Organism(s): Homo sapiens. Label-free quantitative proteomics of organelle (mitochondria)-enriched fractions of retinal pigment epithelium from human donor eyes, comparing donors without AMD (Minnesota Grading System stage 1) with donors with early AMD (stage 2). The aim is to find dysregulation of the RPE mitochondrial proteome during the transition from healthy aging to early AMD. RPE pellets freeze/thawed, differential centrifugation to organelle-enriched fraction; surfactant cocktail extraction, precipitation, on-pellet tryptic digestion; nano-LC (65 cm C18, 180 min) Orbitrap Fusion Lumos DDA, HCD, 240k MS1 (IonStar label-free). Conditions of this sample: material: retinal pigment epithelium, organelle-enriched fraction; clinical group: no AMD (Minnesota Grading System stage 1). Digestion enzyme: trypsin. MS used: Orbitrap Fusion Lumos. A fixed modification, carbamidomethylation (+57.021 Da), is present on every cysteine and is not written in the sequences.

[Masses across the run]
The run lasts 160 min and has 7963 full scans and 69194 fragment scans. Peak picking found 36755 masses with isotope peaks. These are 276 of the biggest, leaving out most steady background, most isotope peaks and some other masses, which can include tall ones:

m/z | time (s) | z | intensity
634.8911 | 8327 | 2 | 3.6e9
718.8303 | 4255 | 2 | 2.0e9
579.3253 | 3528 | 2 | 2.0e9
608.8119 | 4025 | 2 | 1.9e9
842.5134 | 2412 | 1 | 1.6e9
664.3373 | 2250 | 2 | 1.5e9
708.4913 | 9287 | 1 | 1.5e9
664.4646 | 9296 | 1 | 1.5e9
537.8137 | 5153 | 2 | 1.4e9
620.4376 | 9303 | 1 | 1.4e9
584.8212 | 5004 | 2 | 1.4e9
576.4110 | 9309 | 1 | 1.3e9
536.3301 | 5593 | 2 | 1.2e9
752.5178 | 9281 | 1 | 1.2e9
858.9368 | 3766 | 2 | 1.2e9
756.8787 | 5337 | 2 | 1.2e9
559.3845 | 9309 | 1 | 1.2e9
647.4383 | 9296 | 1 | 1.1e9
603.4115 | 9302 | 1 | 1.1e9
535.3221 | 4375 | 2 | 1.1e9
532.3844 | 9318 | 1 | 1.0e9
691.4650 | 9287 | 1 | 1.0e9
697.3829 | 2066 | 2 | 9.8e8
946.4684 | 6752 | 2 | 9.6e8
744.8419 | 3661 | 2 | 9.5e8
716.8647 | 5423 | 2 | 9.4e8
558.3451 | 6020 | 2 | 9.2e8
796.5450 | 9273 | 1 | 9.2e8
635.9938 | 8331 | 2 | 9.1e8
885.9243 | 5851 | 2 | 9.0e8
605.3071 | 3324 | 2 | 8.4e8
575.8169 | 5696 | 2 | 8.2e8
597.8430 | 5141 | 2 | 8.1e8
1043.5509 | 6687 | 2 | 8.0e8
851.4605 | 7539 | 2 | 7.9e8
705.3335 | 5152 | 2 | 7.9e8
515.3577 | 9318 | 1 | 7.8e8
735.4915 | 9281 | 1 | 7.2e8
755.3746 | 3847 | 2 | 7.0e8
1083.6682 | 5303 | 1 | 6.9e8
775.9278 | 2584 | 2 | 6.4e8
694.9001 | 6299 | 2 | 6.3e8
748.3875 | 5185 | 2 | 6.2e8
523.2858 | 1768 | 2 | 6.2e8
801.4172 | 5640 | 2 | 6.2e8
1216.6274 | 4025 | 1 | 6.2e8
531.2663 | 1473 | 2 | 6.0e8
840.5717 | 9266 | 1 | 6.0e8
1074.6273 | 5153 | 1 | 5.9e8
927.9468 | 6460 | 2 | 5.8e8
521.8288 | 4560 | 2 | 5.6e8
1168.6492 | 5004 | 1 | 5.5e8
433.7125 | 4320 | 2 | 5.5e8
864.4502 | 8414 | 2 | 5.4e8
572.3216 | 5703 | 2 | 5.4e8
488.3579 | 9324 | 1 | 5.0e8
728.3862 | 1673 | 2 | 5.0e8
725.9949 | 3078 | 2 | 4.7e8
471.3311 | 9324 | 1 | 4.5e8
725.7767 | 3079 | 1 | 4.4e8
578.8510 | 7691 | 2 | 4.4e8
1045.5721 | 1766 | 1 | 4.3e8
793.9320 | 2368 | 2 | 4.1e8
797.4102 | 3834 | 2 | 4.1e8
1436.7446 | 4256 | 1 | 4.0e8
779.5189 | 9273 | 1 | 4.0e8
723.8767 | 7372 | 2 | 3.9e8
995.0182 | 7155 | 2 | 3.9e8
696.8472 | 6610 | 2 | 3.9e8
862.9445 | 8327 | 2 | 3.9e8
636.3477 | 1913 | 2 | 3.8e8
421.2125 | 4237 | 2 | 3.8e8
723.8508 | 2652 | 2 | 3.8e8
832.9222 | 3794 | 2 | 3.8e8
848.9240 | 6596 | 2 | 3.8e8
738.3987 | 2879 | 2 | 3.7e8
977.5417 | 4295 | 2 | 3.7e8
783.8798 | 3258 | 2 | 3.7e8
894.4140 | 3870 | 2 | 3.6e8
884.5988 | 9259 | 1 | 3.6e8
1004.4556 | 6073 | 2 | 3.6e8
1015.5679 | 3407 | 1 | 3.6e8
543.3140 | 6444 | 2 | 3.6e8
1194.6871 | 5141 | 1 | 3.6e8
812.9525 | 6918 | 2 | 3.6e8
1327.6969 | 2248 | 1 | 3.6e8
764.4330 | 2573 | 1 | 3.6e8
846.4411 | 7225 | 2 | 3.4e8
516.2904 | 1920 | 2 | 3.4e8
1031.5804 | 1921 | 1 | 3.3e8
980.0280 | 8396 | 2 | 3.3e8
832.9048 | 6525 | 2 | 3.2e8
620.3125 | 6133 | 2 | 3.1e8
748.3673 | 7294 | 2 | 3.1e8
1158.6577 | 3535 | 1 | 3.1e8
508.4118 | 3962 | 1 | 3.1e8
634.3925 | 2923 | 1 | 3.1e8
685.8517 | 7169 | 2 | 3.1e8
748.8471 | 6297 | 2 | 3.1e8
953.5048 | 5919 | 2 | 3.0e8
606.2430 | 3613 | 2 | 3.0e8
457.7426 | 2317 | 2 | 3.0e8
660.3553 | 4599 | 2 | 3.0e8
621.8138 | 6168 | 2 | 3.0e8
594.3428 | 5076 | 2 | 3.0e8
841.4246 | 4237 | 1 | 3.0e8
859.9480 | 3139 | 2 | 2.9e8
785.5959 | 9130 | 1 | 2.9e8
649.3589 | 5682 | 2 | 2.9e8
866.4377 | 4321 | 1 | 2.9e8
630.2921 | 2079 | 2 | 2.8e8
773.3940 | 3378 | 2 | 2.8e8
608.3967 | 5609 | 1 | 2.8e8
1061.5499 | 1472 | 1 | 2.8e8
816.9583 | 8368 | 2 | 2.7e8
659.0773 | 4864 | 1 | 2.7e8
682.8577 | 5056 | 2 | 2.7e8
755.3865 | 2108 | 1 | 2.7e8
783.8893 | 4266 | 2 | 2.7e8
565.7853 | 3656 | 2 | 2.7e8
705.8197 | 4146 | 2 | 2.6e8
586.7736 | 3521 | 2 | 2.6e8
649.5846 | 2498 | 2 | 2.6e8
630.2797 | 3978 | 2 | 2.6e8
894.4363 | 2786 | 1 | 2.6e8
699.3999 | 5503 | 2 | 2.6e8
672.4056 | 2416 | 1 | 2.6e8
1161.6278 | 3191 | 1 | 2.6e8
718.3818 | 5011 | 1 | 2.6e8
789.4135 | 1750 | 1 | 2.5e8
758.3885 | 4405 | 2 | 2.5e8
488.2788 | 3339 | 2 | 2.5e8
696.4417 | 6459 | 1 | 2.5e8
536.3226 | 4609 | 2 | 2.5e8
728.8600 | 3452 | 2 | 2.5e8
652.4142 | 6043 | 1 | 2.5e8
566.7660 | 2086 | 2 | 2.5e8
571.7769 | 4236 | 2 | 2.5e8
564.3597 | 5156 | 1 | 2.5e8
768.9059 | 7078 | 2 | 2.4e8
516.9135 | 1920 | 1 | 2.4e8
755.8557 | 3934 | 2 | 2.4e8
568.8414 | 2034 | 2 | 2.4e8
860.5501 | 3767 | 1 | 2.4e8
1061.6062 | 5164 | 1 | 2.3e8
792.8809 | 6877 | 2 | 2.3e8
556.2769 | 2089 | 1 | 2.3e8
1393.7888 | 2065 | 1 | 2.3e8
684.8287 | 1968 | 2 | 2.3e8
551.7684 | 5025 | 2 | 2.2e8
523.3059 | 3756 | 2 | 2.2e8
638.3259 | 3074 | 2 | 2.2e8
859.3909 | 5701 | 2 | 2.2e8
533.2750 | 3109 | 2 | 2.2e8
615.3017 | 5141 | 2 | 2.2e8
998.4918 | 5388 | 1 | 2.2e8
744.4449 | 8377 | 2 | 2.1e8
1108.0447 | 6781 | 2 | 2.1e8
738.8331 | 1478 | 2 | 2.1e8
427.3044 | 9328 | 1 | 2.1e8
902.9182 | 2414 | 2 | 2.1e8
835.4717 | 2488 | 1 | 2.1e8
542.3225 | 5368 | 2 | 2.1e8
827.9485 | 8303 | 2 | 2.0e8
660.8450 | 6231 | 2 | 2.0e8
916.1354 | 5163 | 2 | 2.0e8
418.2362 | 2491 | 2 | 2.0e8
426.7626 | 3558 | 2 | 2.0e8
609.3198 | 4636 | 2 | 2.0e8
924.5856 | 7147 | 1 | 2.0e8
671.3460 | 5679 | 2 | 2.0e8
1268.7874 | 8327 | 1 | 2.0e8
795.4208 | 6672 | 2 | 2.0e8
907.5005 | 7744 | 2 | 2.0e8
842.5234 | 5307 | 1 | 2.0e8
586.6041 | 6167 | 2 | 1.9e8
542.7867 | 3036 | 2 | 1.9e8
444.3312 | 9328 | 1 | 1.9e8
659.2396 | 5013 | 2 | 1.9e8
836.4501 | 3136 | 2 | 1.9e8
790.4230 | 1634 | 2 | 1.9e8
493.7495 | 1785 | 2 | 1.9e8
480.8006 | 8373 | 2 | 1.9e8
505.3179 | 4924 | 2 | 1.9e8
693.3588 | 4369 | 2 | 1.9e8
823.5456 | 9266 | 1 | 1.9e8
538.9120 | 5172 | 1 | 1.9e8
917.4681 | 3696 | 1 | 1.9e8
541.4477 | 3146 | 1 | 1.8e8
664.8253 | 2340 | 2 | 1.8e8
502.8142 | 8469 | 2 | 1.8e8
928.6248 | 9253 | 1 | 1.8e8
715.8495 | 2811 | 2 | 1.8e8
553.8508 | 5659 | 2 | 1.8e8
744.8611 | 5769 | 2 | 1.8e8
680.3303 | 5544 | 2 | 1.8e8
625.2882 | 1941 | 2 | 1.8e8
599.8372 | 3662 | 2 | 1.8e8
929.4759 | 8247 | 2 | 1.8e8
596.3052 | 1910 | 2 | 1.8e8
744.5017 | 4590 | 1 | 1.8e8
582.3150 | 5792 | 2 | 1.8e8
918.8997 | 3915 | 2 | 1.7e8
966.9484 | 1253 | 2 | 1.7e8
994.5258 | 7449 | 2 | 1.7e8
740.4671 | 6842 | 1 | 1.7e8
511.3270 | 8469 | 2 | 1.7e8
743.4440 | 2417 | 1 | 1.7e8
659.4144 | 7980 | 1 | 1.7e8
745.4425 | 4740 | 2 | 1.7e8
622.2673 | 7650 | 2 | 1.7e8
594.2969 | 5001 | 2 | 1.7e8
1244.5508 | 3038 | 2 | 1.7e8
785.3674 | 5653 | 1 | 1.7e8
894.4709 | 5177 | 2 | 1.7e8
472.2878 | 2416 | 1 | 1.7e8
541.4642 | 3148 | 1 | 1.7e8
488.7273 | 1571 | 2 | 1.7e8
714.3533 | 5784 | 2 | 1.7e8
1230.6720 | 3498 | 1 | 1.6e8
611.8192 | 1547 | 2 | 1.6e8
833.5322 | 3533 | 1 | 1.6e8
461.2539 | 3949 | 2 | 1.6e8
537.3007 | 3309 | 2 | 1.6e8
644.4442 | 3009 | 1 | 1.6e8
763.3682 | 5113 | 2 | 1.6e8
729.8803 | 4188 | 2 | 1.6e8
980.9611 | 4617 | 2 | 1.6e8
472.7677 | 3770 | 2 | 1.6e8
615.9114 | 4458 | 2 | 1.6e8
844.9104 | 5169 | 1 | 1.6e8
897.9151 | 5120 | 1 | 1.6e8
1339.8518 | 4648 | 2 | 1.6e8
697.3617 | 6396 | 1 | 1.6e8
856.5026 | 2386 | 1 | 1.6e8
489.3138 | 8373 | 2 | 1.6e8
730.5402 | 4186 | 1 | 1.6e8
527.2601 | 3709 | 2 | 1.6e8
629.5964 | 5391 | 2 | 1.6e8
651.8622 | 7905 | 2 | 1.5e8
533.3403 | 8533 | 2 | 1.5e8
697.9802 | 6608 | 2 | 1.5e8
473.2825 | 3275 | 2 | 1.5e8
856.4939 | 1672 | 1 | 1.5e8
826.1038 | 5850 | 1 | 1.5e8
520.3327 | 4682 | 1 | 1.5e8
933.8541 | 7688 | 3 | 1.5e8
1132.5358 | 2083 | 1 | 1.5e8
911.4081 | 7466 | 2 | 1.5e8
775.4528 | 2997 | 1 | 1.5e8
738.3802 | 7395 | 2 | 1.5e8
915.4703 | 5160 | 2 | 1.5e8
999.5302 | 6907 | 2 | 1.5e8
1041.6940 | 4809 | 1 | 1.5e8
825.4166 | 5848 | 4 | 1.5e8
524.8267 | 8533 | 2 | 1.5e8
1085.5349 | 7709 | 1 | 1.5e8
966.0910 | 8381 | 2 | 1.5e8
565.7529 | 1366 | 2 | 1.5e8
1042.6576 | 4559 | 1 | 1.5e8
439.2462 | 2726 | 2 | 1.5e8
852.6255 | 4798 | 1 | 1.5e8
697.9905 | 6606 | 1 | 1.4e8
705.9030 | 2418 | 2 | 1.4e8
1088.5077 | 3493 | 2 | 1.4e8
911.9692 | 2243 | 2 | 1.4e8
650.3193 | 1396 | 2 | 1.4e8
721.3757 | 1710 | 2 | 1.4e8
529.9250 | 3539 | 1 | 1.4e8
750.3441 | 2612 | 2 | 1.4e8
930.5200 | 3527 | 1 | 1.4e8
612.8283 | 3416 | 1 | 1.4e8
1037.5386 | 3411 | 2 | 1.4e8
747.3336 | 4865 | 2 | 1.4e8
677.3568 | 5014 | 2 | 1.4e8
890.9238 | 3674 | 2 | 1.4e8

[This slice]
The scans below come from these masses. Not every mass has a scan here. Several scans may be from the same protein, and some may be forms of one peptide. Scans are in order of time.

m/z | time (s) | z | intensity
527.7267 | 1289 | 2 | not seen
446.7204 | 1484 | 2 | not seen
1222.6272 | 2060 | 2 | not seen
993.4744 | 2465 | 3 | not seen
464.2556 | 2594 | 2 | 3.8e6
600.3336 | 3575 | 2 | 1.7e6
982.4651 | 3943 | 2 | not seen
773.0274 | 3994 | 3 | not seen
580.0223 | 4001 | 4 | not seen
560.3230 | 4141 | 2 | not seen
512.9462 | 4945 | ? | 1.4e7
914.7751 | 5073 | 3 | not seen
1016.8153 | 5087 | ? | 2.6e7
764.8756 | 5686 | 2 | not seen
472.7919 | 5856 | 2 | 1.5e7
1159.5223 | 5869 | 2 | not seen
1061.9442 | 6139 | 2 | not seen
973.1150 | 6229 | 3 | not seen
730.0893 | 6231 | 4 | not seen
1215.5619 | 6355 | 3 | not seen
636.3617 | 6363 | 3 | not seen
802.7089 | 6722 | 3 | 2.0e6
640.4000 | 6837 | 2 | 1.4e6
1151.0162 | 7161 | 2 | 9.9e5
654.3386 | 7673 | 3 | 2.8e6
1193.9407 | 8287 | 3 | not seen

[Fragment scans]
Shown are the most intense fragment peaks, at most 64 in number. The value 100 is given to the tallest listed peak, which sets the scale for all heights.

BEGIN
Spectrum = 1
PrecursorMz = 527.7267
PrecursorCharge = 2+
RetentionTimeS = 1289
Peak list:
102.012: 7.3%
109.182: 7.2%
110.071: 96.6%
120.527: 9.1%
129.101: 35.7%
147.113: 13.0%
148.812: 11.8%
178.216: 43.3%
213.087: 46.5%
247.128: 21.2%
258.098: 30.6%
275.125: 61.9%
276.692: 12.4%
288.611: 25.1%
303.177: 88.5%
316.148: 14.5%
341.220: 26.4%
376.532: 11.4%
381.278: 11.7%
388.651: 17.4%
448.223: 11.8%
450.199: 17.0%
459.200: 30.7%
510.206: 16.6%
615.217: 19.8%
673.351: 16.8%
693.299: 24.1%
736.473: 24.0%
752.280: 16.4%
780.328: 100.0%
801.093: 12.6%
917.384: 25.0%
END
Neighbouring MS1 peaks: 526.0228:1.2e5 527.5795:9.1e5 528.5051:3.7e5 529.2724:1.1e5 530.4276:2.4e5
Possible peptides:
- HHSGSMDQR [0.98]
Marked peaks: {"H immonium": 110.071, "a2": 247.128, "b2": 275.125, "y2": 303.177, "y8-H2O++": 450.199, "y8++": 459.200, "y6": 693.299, "b7": 752.280, "y7": 780.328, "y8": 917.384}

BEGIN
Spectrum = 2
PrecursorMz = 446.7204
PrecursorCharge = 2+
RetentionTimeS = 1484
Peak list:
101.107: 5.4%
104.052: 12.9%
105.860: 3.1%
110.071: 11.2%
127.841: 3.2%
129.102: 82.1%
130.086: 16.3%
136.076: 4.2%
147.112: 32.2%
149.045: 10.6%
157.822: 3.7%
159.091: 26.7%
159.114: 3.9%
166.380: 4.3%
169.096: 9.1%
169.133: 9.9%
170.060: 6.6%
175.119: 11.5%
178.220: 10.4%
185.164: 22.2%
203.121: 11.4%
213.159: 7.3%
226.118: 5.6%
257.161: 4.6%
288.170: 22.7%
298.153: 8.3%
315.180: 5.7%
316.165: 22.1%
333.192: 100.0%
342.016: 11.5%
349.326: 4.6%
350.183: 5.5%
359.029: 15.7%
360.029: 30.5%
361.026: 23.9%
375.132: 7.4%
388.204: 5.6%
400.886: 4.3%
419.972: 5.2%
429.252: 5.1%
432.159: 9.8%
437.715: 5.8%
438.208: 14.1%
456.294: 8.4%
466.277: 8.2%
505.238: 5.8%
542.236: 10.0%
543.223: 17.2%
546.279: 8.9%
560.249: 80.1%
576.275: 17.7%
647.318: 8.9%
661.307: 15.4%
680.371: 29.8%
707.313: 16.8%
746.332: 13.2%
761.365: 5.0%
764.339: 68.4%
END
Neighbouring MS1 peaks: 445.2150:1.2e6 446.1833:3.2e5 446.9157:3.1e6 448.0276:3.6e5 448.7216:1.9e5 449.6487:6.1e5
Possible peptides:
- KGMAGDWK [0.99]
Marked peaks: {"a1": 101.107, "M immonium": 104.052, "y1-H2O": 129.102, "y1-NH3": 130.086, "y1": 147.112, "W immonium": 159.091, "b2-NH3": 169.096, "y2-H2O": 315.180, "y2-NH3": 316.165, "y2": 333.192, "internal MAGD": 375.132, "b4": 388.204, "p-H2O++": 437.715, "p-NH3++": 438.208, "y4": 505.238, "b6-H2O": 542.236, "b6-NH3": 543.223, "b6": 560.249, "y5": 576.275, "y6": 707.313, "b7": 746.332, "y7": 764.339}

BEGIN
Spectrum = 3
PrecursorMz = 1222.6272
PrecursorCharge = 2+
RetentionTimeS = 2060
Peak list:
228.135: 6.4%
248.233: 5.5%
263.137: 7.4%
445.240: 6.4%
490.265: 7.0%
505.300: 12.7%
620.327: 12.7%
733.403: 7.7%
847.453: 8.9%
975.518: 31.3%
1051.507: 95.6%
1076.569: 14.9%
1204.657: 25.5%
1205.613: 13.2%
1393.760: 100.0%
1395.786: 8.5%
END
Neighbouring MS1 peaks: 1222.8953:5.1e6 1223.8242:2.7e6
Possible peptides:
- VQPFYAALKEFVDLMNSKESK [0.60]
Marked peaks: {"b2": 228.135, "y9": 1051.507, "b12": 1393.760}

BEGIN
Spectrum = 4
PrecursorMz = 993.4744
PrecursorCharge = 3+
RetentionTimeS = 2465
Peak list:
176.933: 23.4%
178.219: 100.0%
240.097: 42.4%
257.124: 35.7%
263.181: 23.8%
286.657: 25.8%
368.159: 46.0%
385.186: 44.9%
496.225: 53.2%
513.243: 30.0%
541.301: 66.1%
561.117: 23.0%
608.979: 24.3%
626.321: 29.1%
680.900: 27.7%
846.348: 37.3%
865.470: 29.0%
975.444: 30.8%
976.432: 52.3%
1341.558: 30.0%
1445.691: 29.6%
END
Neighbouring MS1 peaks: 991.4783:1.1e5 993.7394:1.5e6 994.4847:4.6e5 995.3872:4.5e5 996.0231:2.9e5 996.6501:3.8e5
Possible peptides: unknown

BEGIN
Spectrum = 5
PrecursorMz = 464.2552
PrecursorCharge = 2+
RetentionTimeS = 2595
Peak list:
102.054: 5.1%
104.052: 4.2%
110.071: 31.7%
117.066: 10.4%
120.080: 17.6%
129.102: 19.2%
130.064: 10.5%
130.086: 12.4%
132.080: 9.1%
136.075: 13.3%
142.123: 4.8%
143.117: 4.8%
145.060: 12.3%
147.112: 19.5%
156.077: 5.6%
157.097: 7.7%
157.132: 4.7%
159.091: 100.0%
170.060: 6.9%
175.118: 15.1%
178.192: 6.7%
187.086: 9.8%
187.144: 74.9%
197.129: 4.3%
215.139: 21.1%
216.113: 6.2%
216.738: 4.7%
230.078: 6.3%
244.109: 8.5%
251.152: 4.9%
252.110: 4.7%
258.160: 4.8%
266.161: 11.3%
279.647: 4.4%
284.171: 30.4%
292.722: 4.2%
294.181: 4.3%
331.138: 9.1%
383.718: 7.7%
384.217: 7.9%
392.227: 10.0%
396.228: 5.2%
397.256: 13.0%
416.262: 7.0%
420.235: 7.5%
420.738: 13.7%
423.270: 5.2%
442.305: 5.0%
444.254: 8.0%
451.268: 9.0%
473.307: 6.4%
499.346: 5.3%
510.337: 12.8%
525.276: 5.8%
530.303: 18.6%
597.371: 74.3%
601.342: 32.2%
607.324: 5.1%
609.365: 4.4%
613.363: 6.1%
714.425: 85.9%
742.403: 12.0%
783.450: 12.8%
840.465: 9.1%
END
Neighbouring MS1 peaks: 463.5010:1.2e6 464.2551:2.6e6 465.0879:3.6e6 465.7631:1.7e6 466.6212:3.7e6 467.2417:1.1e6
Possible peptides:
- SGWSLLHK [0.99]
Marked peaks: {"H immonium": 110.071, "a2": 117.066, "y1-H2O": 129.102, "y1-NH3": 130.086, "b2": 145.060, "y1": 147.112, "W immonium": 159.091, "internal GW-CO": 216.113, "internal GW": 244.109, "y2-H2O": 266.161, "y2": 284.171, "b3": 331.138, "y6-NH3++": 383.718, "y6++": 392.227, "y3": 397.256, "y7++": 420.738, "internal SLLH": 451.268, "y4": 510.337, "y5": 597.371, "y6": 783.450, "y7": 840.465}

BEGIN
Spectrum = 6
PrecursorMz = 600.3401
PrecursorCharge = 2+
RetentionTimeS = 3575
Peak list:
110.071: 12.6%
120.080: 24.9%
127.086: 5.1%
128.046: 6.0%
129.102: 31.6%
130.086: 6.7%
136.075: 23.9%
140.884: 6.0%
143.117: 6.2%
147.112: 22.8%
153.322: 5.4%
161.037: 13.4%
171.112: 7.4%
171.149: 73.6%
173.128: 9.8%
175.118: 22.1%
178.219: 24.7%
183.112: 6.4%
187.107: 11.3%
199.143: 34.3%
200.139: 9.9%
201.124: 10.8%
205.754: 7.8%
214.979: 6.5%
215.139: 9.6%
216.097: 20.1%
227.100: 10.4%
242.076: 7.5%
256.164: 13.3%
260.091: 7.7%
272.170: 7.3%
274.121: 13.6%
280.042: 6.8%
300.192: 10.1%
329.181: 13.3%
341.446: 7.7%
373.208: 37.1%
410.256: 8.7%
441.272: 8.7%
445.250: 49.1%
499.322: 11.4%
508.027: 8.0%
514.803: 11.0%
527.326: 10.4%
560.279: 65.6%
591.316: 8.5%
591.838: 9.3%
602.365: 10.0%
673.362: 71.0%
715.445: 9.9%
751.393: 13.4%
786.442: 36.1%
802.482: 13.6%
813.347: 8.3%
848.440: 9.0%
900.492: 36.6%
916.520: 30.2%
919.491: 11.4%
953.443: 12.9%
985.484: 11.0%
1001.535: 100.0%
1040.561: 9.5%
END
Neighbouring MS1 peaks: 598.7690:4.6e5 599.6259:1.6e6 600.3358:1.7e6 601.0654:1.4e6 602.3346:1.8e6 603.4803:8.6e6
Possible peptides:
- VVTNLIDGVNR [0.99]
Marked peaks: {"a2": 171.149, "internal VT-CO": 173.128, "y1": 175.118, "internal VT-H2O": 183.112, "b2": 199.143, "internal VT": 201.124, "internal TN": 216.097, "b3": 300.192, "internal TNL": 329.181, "y4": 445.250, "a5": 499.322, "b5": 527.326, "y5": 560.279, "y6": 673.362, "y7": 786.442, "y8": 900.492, "y9": 1001.535}

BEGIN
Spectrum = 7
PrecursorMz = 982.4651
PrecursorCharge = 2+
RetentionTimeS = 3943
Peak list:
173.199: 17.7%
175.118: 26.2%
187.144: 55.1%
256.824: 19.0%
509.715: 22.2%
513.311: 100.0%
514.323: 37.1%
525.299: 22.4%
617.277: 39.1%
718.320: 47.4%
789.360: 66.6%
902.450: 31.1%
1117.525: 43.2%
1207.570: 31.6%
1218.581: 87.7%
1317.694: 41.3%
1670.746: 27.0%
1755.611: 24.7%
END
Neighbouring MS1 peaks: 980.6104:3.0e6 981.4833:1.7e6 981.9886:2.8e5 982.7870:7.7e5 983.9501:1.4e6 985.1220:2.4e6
Possible peptides: no confident match

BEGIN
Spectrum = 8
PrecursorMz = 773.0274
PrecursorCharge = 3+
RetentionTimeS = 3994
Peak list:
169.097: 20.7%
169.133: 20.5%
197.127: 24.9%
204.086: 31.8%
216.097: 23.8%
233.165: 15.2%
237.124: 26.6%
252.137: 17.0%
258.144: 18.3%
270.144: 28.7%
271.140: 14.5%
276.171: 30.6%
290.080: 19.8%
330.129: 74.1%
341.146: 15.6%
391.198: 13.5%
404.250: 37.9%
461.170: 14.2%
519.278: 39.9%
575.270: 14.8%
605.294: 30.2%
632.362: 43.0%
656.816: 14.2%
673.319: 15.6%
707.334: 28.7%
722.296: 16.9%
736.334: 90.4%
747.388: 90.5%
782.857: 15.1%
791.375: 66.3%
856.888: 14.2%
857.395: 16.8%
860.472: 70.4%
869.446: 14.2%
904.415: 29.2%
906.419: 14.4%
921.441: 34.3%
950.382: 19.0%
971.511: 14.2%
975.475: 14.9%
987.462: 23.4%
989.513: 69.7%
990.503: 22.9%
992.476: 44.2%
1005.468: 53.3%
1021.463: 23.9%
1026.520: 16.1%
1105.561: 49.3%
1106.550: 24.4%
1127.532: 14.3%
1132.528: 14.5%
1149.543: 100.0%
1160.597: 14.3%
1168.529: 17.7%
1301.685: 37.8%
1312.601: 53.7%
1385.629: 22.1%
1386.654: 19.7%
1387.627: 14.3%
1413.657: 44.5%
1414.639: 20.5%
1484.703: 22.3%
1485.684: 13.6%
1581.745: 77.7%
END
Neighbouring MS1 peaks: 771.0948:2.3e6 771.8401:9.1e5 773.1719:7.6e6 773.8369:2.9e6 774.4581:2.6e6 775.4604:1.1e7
Possible peptides:
- FKDDVMPATYCEIDLDKEK [0.99]
Marked peaks: {"internal PA": 169.097, "y2-H2O": 258.144, "internal PAT": 270.144, "b2": 276.171, "internal CE": 290.080, "internal DDV": 330.129, "b3": 391.198, "y3": 404.250, "internal DDVM": 461.170, "y4": 519.278, "y9++": 575.270, "b5": 605.294, "y5": 632.362, "y10++": 656.816, "y11++": 707.334, "b6": 736.334, "y6": 747.388, "y13-NH3++": 782.857, "y13++": 791.375, "y14++": 856.888, "y14++ isotope": 857.395, "y7": 860.472, "b8": 904.415, "y15++": 906.419, "y8-H2O": 971.511, "b9-H2O": 987.462, "y8": 989.513, "b9": 1005.468, "b17++": 1021.463, "y9-NH3": 1132.528, "y9": 1149.543, "b10": 1168.529, "y10": 1312.601, "y11": 1413.657, "y12": 1484.703, "y13": 1581.745}

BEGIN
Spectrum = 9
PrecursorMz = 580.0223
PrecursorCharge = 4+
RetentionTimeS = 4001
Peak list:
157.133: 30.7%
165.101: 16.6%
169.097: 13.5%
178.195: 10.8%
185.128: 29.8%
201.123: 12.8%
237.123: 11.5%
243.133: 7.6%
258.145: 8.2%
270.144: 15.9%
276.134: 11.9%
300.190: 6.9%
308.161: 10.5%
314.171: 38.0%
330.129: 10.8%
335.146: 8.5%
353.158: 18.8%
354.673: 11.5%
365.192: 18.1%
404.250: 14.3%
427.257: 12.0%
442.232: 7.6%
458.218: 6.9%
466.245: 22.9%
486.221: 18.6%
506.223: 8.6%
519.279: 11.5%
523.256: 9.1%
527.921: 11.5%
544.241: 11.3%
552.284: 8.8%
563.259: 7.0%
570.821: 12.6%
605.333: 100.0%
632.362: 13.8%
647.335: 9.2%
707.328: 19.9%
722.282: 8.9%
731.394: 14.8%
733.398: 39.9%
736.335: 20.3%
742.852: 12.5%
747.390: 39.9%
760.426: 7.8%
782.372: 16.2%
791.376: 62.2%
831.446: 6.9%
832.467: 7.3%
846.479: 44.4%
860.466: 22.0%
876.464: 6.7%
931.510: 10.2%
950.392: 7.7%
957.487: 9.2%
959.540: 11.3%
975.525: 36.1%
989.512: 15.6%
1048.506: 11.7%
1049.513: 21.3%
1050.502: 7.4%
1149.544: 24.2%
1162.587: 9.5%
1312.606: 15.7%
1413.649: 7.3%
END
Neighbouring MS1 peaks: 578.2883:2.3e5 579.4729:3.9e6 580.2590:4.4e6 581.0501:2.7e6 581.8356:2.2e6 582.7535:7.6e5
The same neutral mass as scan 8, at another charge and at about the same time. Recurring here: that scan's y6, y7, y8, y9, y10, y11, y11++ and y13++.
Possible peptides:
- FKDDVMPATYCEIDLDKEK [0.99]
Marked peaks: {"y2-H2O": 258.145, "internal PAT": 270.144, "internal DDV": 330.129, "y6-H2O++": 365.192, "y3": 404.250, "b4": 506.223, "y4": 519.279, "y13+++": 527.921, "y5": 632.362, "y11++": 707.328, "internal PATYCE": 722.282, "b6": 736.335, "y12++": 742.852, "y6": 747.390, "y13-H2O++": 782.372, "y13++": 791.376, "y7": 860.466, "y8": 989.512, "y9": 1149.544, "y10": 1312.606, "y11": 1413.649}

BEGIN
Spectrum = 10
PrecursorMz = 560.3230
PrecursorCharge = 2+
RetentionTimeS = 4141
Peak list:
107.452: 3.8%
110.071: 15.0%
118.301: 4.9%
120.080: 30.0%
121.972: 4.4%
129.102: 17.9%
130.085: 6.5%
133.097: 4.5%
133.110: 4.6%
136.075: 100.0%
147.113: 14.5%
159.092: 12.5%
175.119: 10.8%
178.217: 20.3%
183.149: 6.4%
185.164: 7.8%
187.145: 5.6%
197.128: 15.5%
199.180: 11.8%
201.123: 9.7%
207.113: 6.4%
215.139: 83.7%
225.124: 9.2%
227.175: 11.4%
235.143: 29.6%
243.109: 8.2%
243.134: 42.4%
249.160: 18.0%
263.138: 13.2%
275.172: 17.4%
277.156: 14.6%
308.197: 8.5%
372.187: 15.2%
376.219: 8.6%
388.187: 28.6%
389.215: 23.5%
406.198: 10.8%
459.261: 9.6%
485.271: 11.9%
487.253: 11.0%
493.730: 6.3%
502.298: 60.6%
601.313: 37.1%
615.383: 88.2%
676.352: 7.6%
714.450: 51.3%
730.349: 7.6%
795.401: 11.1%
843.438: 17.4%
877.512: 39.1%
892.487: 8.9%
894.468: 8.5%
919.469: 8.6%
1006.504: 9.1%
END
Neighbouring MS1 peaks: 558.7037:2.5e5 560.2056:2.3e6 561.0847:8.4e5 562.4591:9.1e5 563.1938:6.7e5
Possible peptides:
- ELYVILNQK [0.99]
Marked peaks: {"y1-H2O": 129.102, "y1-NH3": 130.085, "Y immonium": 136.075, "y1": 147.113, "internal IL-CO": 199.180, "a2": 215.139, "b2-H2O": 225.124, "internal IL": 227.175, "internal YV-CO": 235.143, "internal NQ": 243.109, "b2": 243.134, "internal LY-CO": 249.160, "internal YV": 263.138, "y2": 275.172, "internal LY": 277.156, "y5++": 308.197, "y3-NH3": 372.187, "b3-H2O": 388.187, "y3": 389.215, "b3": 406.198, "y4-NH3": 485.271, "b4-H2O": 487.253, "y4": 502.298, "y5": 615.383, "y6": 714.450, "y7": 877.512}

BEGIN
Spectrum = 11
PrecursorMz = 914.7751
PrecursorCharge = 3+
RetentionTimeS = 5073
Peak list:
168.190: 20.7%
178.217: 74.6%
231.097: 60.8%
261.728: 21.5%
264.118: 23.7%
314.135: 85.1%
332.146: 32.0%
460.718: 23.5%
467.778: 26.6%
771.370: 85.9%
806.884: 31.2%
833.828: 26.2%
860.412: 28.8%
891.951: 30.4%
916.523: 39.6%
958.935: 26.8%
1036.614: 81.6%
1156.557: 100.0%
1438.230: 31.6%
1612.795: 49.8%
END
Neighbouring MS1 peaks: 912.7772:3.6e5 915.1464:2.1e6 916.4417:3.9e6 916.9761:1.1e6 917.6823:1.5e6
Possible peptides:
- TETVPPFQETPAGSSCHLNNLLSSR [0.60]
Marked peaks: {"b2": 231.097, "b3-H2O": 314.135, "b3": 332.146, "y15++": 806.884, "y8": 916.523, "y21++": 1156.557, "y15": 1612.795}

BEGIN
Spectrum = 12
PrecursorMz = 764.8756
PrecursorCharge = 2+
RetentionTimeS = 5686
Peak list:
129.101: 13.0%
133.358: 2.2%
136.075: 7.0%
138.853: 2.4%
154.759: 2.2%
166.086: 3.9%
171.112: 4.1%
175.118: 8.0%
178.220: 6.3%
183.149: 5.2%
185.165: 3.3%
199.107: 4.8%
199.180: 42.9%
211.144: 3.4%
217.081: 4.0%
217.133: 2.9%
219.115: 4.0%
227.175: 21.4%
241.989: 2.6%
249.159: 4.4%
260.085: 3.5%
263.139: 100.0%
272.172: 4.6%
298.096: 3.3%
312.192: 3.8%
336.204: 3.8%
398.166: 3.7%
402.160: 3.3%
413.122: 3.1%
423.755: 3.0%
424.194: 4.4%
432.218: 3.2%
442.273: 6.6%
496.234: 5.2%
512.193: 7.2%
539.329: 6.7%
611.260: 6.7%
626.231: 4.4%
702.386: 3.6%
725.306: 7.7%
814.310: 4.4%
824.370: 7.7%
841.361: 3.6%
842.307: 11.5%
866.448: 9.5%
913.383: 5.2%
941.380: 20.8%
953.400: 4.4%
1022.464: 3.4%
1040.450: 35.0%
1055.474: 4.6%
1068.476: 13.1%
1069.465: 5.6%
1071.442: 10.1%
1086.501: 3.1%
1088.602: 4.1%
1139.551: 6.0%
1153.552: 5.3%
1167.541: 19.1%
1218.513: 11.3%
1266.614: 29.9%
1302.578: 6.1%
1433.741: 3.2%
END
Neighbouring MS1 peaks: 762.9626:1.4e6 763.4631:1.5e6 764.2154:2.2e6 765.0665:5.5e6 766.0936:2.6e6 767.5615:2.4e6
Possible peptides:
- ILSENVDCHVVPF [0.99]
Marked peaks: {"y1": 166.086, "a2": 199.180, "internal SE": 217.081, "b2": 227.175, "y2": 263.139, "internal CH": 298.096, "internal HVV": 336.204, "internal DCH": 413.122, "internal CHVV": 496.234, "internal VDCH": 512.193, "b9": 1068.476, "y9-NH3": 1069.465, "y9": 1086.501, "a10": 1139.551, "b10": 1167.541, "b11": 1266.614, "y11": 1302.578}

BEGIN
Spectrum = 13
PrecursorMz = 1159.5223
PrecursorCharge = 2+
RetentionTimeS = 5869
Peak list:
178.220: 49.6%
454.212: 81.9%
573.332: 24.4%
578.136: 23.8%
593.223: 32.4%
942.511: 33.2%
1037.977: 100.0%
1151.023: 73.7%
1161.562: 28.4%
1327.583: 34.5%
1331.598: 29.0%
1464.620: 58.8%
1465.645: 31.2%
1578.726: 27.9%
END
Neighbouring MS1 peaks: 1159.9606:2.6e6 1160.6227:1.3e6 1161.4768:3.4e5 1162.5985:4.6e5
Possible peptides:
- QDPGTELLHCENEDLICFK [0.60]
Marked peaks: {"y3": 454.212, "y17++": 1037.977, "p-NH3++": 1151.023, "y10": 1327.583, "y11": 1464.620}

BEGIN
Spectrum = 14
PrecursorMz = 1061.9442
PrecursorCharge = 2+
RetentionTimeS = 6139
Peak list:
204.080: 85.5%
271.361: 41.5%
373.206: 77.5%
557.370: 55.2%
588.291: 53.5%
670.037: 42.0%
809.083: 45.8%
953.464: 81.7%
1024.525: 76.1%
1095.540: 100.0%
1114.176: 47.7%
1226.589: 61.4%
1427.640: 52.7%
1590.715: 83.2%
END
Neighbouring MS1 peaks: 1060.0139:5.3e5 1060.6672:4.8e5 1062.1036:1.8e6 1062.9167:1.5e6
Possible peptides:
- CADGEYNSMAAAFFNTPEK [0.90]
Marked peaks: {"a2": 204.080, "y3": 373.206, "y5": 588.291, "y8": 953.464, "y9": 1024.525, "y10": 1095.540, "y11": 1226.589, "y13": 1427.640, "y14": 1590.715}

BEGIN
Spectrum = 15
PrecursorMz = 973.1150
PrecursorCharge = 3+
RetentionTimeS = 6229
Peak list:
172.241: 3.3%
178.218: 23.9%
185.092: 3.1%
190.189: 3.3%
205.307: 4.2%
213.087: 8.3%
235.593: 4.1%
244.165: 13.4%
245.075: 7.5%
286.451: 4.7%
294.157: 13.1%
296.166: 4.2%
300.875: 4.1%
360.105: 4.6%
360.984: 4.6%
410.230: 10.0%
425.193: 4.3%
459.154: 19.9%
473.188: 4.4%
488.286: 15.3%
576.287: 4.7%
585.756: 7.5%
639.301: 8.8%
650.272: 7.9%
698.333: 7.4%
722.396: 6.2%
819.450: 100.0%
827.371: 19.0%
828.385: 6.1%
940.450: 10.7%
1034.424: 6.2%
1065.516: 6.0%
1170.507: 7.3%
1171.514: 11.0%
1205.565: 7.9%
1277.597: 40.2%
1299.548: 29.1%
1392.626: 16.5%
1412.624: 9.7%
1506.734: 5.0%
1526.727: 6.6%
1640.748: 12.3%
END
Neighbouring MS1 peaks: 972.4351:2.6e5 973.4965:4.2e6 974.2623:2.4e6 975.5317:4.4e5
Possible peptides:
- VGHMSSVELDDELLDPDMDPPHPFPK [0.99]
Marked peaks: {"internal DP-CO": 185.092, "internal DP": 213.087, "y2": 244.165, "internal DE": 245.075, "b3": 294.157, "internal DDE": 360.105, "y7++": 410.230, "b4": 425.193, "internal DPDM": 459.154, "internal ELDD": 473.188, "y4": 488.286, "b11++": 585.756, "y11++": 639.301, "b12++": 650.272, "b7": 698.333, "y6": 722.396, "y7": 819.450, "b8": 827.371, "b9": 940.450, "y9": 1065.516, "b11": 1170.507, "y11": 1277.597, "b12": 1299.548, "y12": 1392.626, "b13": 1412.624, "b15": 1640.748}

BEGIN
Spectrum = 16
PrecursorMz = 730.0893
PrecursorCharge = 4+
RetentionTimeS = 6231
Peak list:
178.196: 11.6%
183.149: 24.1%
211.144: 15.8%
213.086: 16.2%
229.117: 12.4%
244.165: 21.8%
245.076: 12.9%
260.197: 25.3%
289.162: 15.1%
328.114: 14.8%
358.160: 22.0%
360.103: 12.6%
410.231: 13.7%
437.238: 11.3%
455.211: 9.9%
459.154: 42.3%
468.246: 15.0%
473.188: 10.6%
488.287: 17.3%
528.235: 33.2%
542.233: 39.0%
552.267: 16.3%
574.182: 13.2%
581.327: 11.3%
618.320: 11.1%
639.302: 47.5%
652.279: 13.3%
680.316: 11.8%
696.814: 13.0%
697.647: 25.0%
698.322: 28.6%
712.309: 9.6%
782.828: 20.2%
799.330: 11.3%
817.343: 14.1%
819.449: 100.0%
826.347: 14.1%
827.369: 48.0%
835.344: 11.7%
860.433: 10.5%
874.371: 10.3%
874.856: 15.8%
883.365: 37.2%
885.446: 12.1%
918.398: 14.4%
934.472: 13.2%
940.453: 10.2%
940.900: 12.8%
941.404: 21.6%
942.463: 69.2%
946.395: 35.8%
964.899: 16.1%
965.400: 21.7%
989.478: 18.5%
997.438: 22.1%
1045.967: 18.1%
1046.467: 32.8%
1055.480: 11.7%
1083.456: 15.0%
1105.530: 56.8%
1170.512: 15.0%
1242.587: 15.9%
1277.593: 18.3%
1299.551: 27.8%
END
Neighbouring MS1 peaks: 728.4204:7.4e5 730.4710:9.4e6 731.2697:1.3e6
Same neutral mass as scan 15, at another charge and at about the same time. Shared peaks include scan 15's b11, b12, y2, y4, y7, y7++, y11 and y11++.
Possible peptides:
- VGHMSSVELDDELLDPDMDPPHPFPK [0.90]
Marked peaks: {"y2": 244.165, "internal DPD": 328.114, "internal ELD": 358.160, "internal DDE": 360.103, "y7++": 410.231, "internal DPDM": 459.154, "internal ELDD": 473.188, "y4": 488.287, "y11++": 639.302, "b7-H2O": 680.316, "y12++": 696.814, "b7": 698.322, "y7": 819.449, "b8": 827.369, "y8": 934.472, "b9": 940.453, "b10": 1055.480, "b11": 1170.512, "y11": 1277.593, "b12": 1299.551}

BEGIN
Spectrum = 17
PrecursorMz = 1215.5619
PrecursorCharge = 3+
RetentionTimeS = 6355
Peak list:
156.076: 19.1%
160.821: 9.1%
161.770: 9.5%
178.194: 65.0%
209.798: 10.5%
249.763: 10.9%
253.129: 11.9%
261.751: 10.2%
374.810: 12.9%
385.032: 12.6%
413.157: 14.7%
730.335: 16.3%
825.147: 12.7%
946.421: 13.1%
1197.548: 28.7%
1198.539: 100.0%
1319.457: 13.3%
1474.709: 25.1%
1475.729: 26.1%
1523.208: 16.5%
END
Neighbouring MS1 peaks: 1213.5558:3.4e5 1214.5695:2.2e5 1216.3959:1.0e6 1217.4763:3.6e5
Possible peptides: unidentified

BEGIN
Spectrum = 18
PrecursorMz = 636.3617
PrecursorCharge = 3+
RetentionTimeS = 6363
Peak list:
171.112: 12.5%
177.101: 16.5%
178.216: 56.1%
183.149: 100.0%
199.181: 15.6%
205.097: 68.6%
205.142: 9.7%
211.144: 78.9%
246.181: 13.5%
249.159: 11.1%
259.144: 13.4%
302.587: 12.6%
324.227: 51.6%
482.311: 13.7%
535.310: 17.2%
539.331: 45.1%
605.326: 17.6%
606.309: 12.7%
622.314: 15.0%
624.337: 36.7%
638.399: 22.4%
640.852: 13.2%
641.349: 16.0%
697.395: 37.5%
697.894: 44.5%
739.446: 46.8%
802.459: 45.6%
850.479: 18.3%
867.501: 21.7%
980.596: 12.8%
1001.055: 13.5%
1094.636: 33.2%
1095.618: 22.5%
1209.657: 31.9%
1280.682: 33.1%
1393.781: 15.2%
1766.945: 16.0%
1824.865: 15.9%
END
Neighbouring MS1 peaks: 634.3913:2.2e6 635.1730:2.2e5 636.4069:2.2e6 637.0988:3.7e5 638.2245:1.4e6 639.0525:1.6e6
Possible peptides:
- FGVPIIADGGIQTVGHVVK [0.99]
Marked peaks: {"internal GI": 171.112, "a2": 177.101, "internal PI-CO": 183.149, "b2": 205.097, "internal PI": 211.144, "y2": 246.181, "internal PII": 324.227, "y4": 482.311, "y16+++": 535.310, "y5": 539.331, "y12++": 605.326, "y6": 638.399, "y13++": 640.852, "y13++ isotope": 641.349, "y14++": 697.395, "y14++ isotope": 697.894, "y7": 739.446, "y16++": 802.459, "y8-NH3": 850.479, "y8": 867.501, "y9": 980.596, "y11": 1094.636, "y12": 1209.657, "y13": 1280.682, "y14": 1393.781}

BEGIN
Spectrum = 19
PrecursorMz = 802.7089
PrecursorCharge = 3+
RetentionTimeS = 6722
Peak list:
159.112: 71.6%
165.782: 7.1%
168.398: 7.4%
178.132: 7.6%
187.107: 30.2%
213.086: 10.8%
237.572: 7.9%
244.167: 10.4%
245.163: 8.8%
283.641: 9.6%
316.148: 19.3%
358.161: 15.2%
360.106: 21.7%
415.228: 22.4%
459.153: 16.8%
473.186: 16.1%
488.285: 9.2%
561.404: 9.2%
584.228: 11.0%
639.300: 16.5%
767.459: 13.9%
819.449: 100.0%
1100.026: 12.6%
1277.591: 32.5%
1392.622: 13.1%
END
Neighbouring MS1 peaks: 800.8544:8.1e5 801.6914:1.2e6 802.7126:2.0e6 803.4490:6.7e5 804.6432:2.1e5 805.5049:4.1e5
Against scan 15, the neutral mass is about 511.22 Da lighter. Shared peaks include scan 15's y2, y4, y7, y11, y11++ and y12. Shifted by that mass: scan 15's b8 to 316.148 (b3 here).
Possible peptides:
- SVELDDELLDPDMDPPHPFPK [0.90]
Marked peaks: {"a2": 159.112, "b2": 187.107, "internal DP": 213.086, "y2": 244.167, "b3": 316.148, "internal ELD": 358.161, "internal DPDM": 459.153, "internal ELDD": 473.186, "y4": 488.285, "y11++": 639.300, "y7": 819.449, "y11": 1277.591, "y12": 1392.622}

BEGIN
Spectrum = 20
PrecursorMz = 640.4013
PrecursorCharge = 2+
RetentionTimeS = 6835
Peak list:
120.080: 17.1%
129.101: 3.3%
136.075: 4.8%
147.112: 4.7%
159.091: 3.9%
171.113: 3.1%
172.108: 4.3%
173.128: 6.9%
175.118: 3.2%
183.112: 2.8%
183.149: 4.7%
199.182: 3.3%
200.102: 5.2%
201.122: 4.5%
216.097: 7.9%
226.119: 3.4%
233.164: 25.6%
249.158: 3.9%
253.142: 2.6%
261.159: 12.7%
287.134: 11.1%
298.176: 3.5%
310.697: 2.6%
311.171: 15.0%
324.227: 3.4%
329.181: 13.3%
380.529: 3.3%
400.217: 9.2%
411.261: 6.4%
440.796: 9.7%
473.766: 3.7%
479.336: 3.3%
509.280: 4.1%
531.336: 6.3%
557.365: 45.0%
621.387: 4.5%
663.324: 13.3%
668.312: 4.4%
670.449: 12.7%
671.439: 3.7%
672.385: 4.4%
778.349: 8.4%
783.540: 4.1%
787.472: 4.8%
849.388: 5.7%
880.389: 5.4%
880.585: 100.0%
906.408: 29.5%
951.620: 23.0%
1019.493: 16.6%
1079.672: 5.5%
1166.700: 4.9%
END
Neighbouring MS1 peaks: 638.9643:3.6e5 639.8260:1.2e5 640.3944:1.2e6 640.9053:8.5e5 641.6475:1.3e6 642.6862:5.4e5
Possible peptides:
- LSQAPLLPSLLK [0.99]
Marked peaks: {"y1-H2O": 129.101, "y1": 147.112, "internal QA-CO": 172.108, "a2": 173.128, "b2-H2O": 183.112, "internal QA": 200.102, "b2": 201.122, "internal SQ": 216.097, "internal SQA": 287.134, "internal LPS": 298.176, "b3-H2O": 311.171, "internal PLL": 324.227, "b3": 329.181, "b4": 400.217, "internal LLPS": 411.261, "y8++": 440.796, "y10-H2O++": 531.336, "y5": 557.365, "y6": 670.449, "y7": 783.540, "y8": 880.585, "y9": 951.620, "y10": 1079.672, "y11": 1166.700}

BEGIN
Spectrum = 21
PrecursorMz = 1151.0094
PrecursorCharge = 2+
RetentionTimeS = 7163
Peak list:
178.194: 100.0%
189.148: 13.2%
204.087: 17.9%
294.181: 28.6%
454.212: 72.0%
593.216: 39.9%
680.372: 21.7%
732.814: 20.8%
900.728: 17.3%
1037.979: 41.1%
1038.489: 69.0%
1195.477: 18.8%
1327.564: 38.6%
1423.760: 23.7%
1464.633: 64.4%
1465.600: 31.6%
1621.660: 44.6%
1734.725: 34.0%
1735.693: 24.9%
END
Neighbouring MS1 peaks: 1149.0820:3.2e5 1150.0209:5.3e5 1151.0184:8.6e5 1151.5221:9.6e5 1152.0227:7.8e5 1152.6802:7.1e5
Possible peptides:
- [-17.0265]-QDPGTELLHCENEDLICFK [0.90]
Marked peaks: {"y2": 294.181, "y3": 454.212, "b6-H2O": 593.216, "y5": 680.372, "y11++": 732.814, "y17++": 1037.979, "y8": 1038.489, "y10": 1327.564, "y11": 1464.633, "b15": 1734.725}

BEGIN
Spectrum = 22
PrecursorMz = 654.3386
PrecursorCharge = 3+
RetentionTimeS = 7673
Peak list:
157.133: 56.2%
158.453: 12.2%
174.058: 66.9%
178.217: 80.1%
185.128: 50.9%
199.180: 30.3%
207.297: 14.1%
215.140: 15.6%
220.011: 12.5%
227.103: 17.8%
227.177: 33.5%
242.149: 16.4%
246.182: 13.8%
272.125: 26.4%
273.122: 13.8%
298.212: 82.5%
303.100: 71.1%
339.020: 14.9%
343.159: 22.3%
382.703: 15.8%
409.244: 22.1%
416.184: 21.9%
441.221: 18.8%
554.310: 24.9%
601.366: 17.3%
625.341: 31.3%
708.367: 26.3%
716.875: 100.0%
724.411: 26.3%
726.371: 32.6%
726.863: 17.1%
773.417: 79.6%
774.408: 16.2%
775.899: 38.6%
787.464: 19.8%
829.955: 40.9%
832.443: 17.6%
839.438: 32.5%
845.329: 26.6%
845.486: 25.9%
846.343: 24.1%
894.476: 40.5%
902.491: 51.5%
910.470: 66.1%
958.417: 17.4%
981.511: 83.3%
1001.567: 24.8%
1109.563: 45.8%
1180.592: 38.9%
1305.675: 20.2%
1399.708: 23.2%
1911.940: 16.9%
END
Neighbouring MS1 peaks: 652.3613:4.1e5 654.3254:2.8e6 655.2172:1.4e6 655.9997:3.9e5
Possible peptides:
- [+42.0106]-MELIQDTSRPPLEYVK [0.99]
Marked peaks: {"b1": 174.058, "y2": 246.182, "b2": 303.100, "y3": 409.244, "b3": 416.184, "y12-NH3++": 708.367, "y12++": 716.875, "y13++": 773.417, "y14++": 829.955, "y7": 845.486, "y15++": 894.476, "y8": 1001.567}
Likely also present: ALLLVGDVAQAADVAIEHR (3+, m/z 654.36): b2 185.128, b3 298.212, y3 441.221, y5 625.341, y6 724.411, y7 839.438, y8 910.470, y9 981.511, y10 1109.563

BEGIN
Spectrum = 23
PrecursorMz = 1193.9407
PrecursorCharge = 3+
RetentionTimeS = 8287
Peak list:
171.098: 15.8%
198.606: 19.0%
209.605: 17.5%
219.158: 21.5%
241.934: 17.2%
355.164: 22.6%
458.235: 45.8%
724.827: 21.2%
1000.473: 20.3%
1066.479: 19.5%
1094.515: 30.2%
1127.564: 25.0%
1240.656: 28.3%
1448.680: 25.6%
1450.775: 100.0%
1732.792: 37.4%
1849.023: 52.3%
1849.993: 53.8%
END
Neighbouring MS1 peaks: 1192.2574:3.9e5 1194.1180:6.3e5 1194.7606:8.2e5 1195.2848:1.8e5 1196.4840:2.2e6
Possible peptides:
- ARDPAPCPASAPEQPSVPTSLPLIAEVEQLPEGR [0.60]
Marked peaks: {"internal PEQ": 355.164, "y4": 458.235, "b14++": 724.827, "b20-NH3++": 1000.473, "b11": 1094.515, "y10": 1127.564, "y11": 1240.656, "b14": 1448.680, "y13": 1450.775, "y17": 1849.023}

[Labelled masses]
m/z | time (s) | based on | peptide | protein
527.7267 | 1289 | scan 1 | HHSGSMDQR | PLCD1
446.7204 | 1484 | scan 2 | KGMAGDWK | SULT1A1 (or a close relative)
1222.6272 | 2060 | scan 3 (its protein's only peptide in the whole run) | VQPFYAALKEFVDLMNSKESK (uncertain) | BBOX1, if the peptide is right (rests on one peptide)
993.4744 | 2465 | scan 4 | unknown | -
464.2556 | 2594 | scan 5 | SGWSLLHK | ANKFY1
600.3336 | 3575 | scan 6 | VVTNLIDGVNR | KATNIP
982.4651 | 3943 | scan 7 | unknown | -
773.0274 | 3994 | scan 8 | FKDDVMPATYCEIDLDKEK | TM9SF3
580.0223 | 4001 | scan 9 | FKDDVMPATYCEIDLDKEK | TM9SF3
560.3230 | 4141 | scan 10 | ELYVILNQK | CCZ1
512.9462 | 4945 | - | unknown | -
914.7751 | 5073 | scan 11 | TETVPPFQETPAGSSCHLNNLLSSR (uncertain) | SNX19, if the peptide is right
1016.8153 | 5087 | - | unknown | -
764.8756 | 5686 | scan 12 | ILSENVDCHVVPF | CPT1C
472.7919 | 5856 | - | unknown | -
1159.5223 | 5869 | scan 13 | QDPGTELLHCENEDLICFK (uncertain) | HINT3, if the peptide is right
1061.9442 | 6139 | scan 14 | CADGEYNSMAAAFFNTPEK | CLCN7
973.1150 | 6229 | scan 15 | VGHMSSVELDDELLDPDMDPPHPFPK | CLCN7
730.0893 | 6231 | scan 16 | VGHMSSVELDDELLDPDMDPPHPFPK | CLCN7
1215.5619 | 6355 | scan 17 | unknown | -
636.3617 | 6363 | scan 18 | FGVPIIADGGIQTVGHVVK | IMPDH1
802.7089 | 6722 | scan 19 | SVELDDELLDPDMDPPHPFPK | CLCN7
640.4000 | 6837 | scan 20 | LSQAPLLPSLLK | TSC1
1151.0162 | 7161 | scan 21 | [-17.0265]-QDPGTELLHCENEDLICFK | HINT3
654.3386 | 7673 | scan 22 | [+42.0106]-MELIQDTSRPPLEYVK | SULT1A1 (or a close relative)
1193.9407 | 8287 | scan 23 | ARDPAPCPASAPEQPSVPTSLPLIAEVEQLPEGR (uncertain) | SNX19, if the peptide is right

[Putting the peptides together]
- Scans 2 and 22: 2 peptides of Sulfotransferase 1A1 (SULT1A1, P50225). These scans cover residues 1-16 and 258-265 of its 295 residues. Each could also come from a close relative.
- Scans 14, 15, 16 and 19: 3 peptides of H(+)/Cl(-) exchange transporter 7 (CLCN7, P51798). These scans cover residues 56-81 and 454-472 of its 805 residues.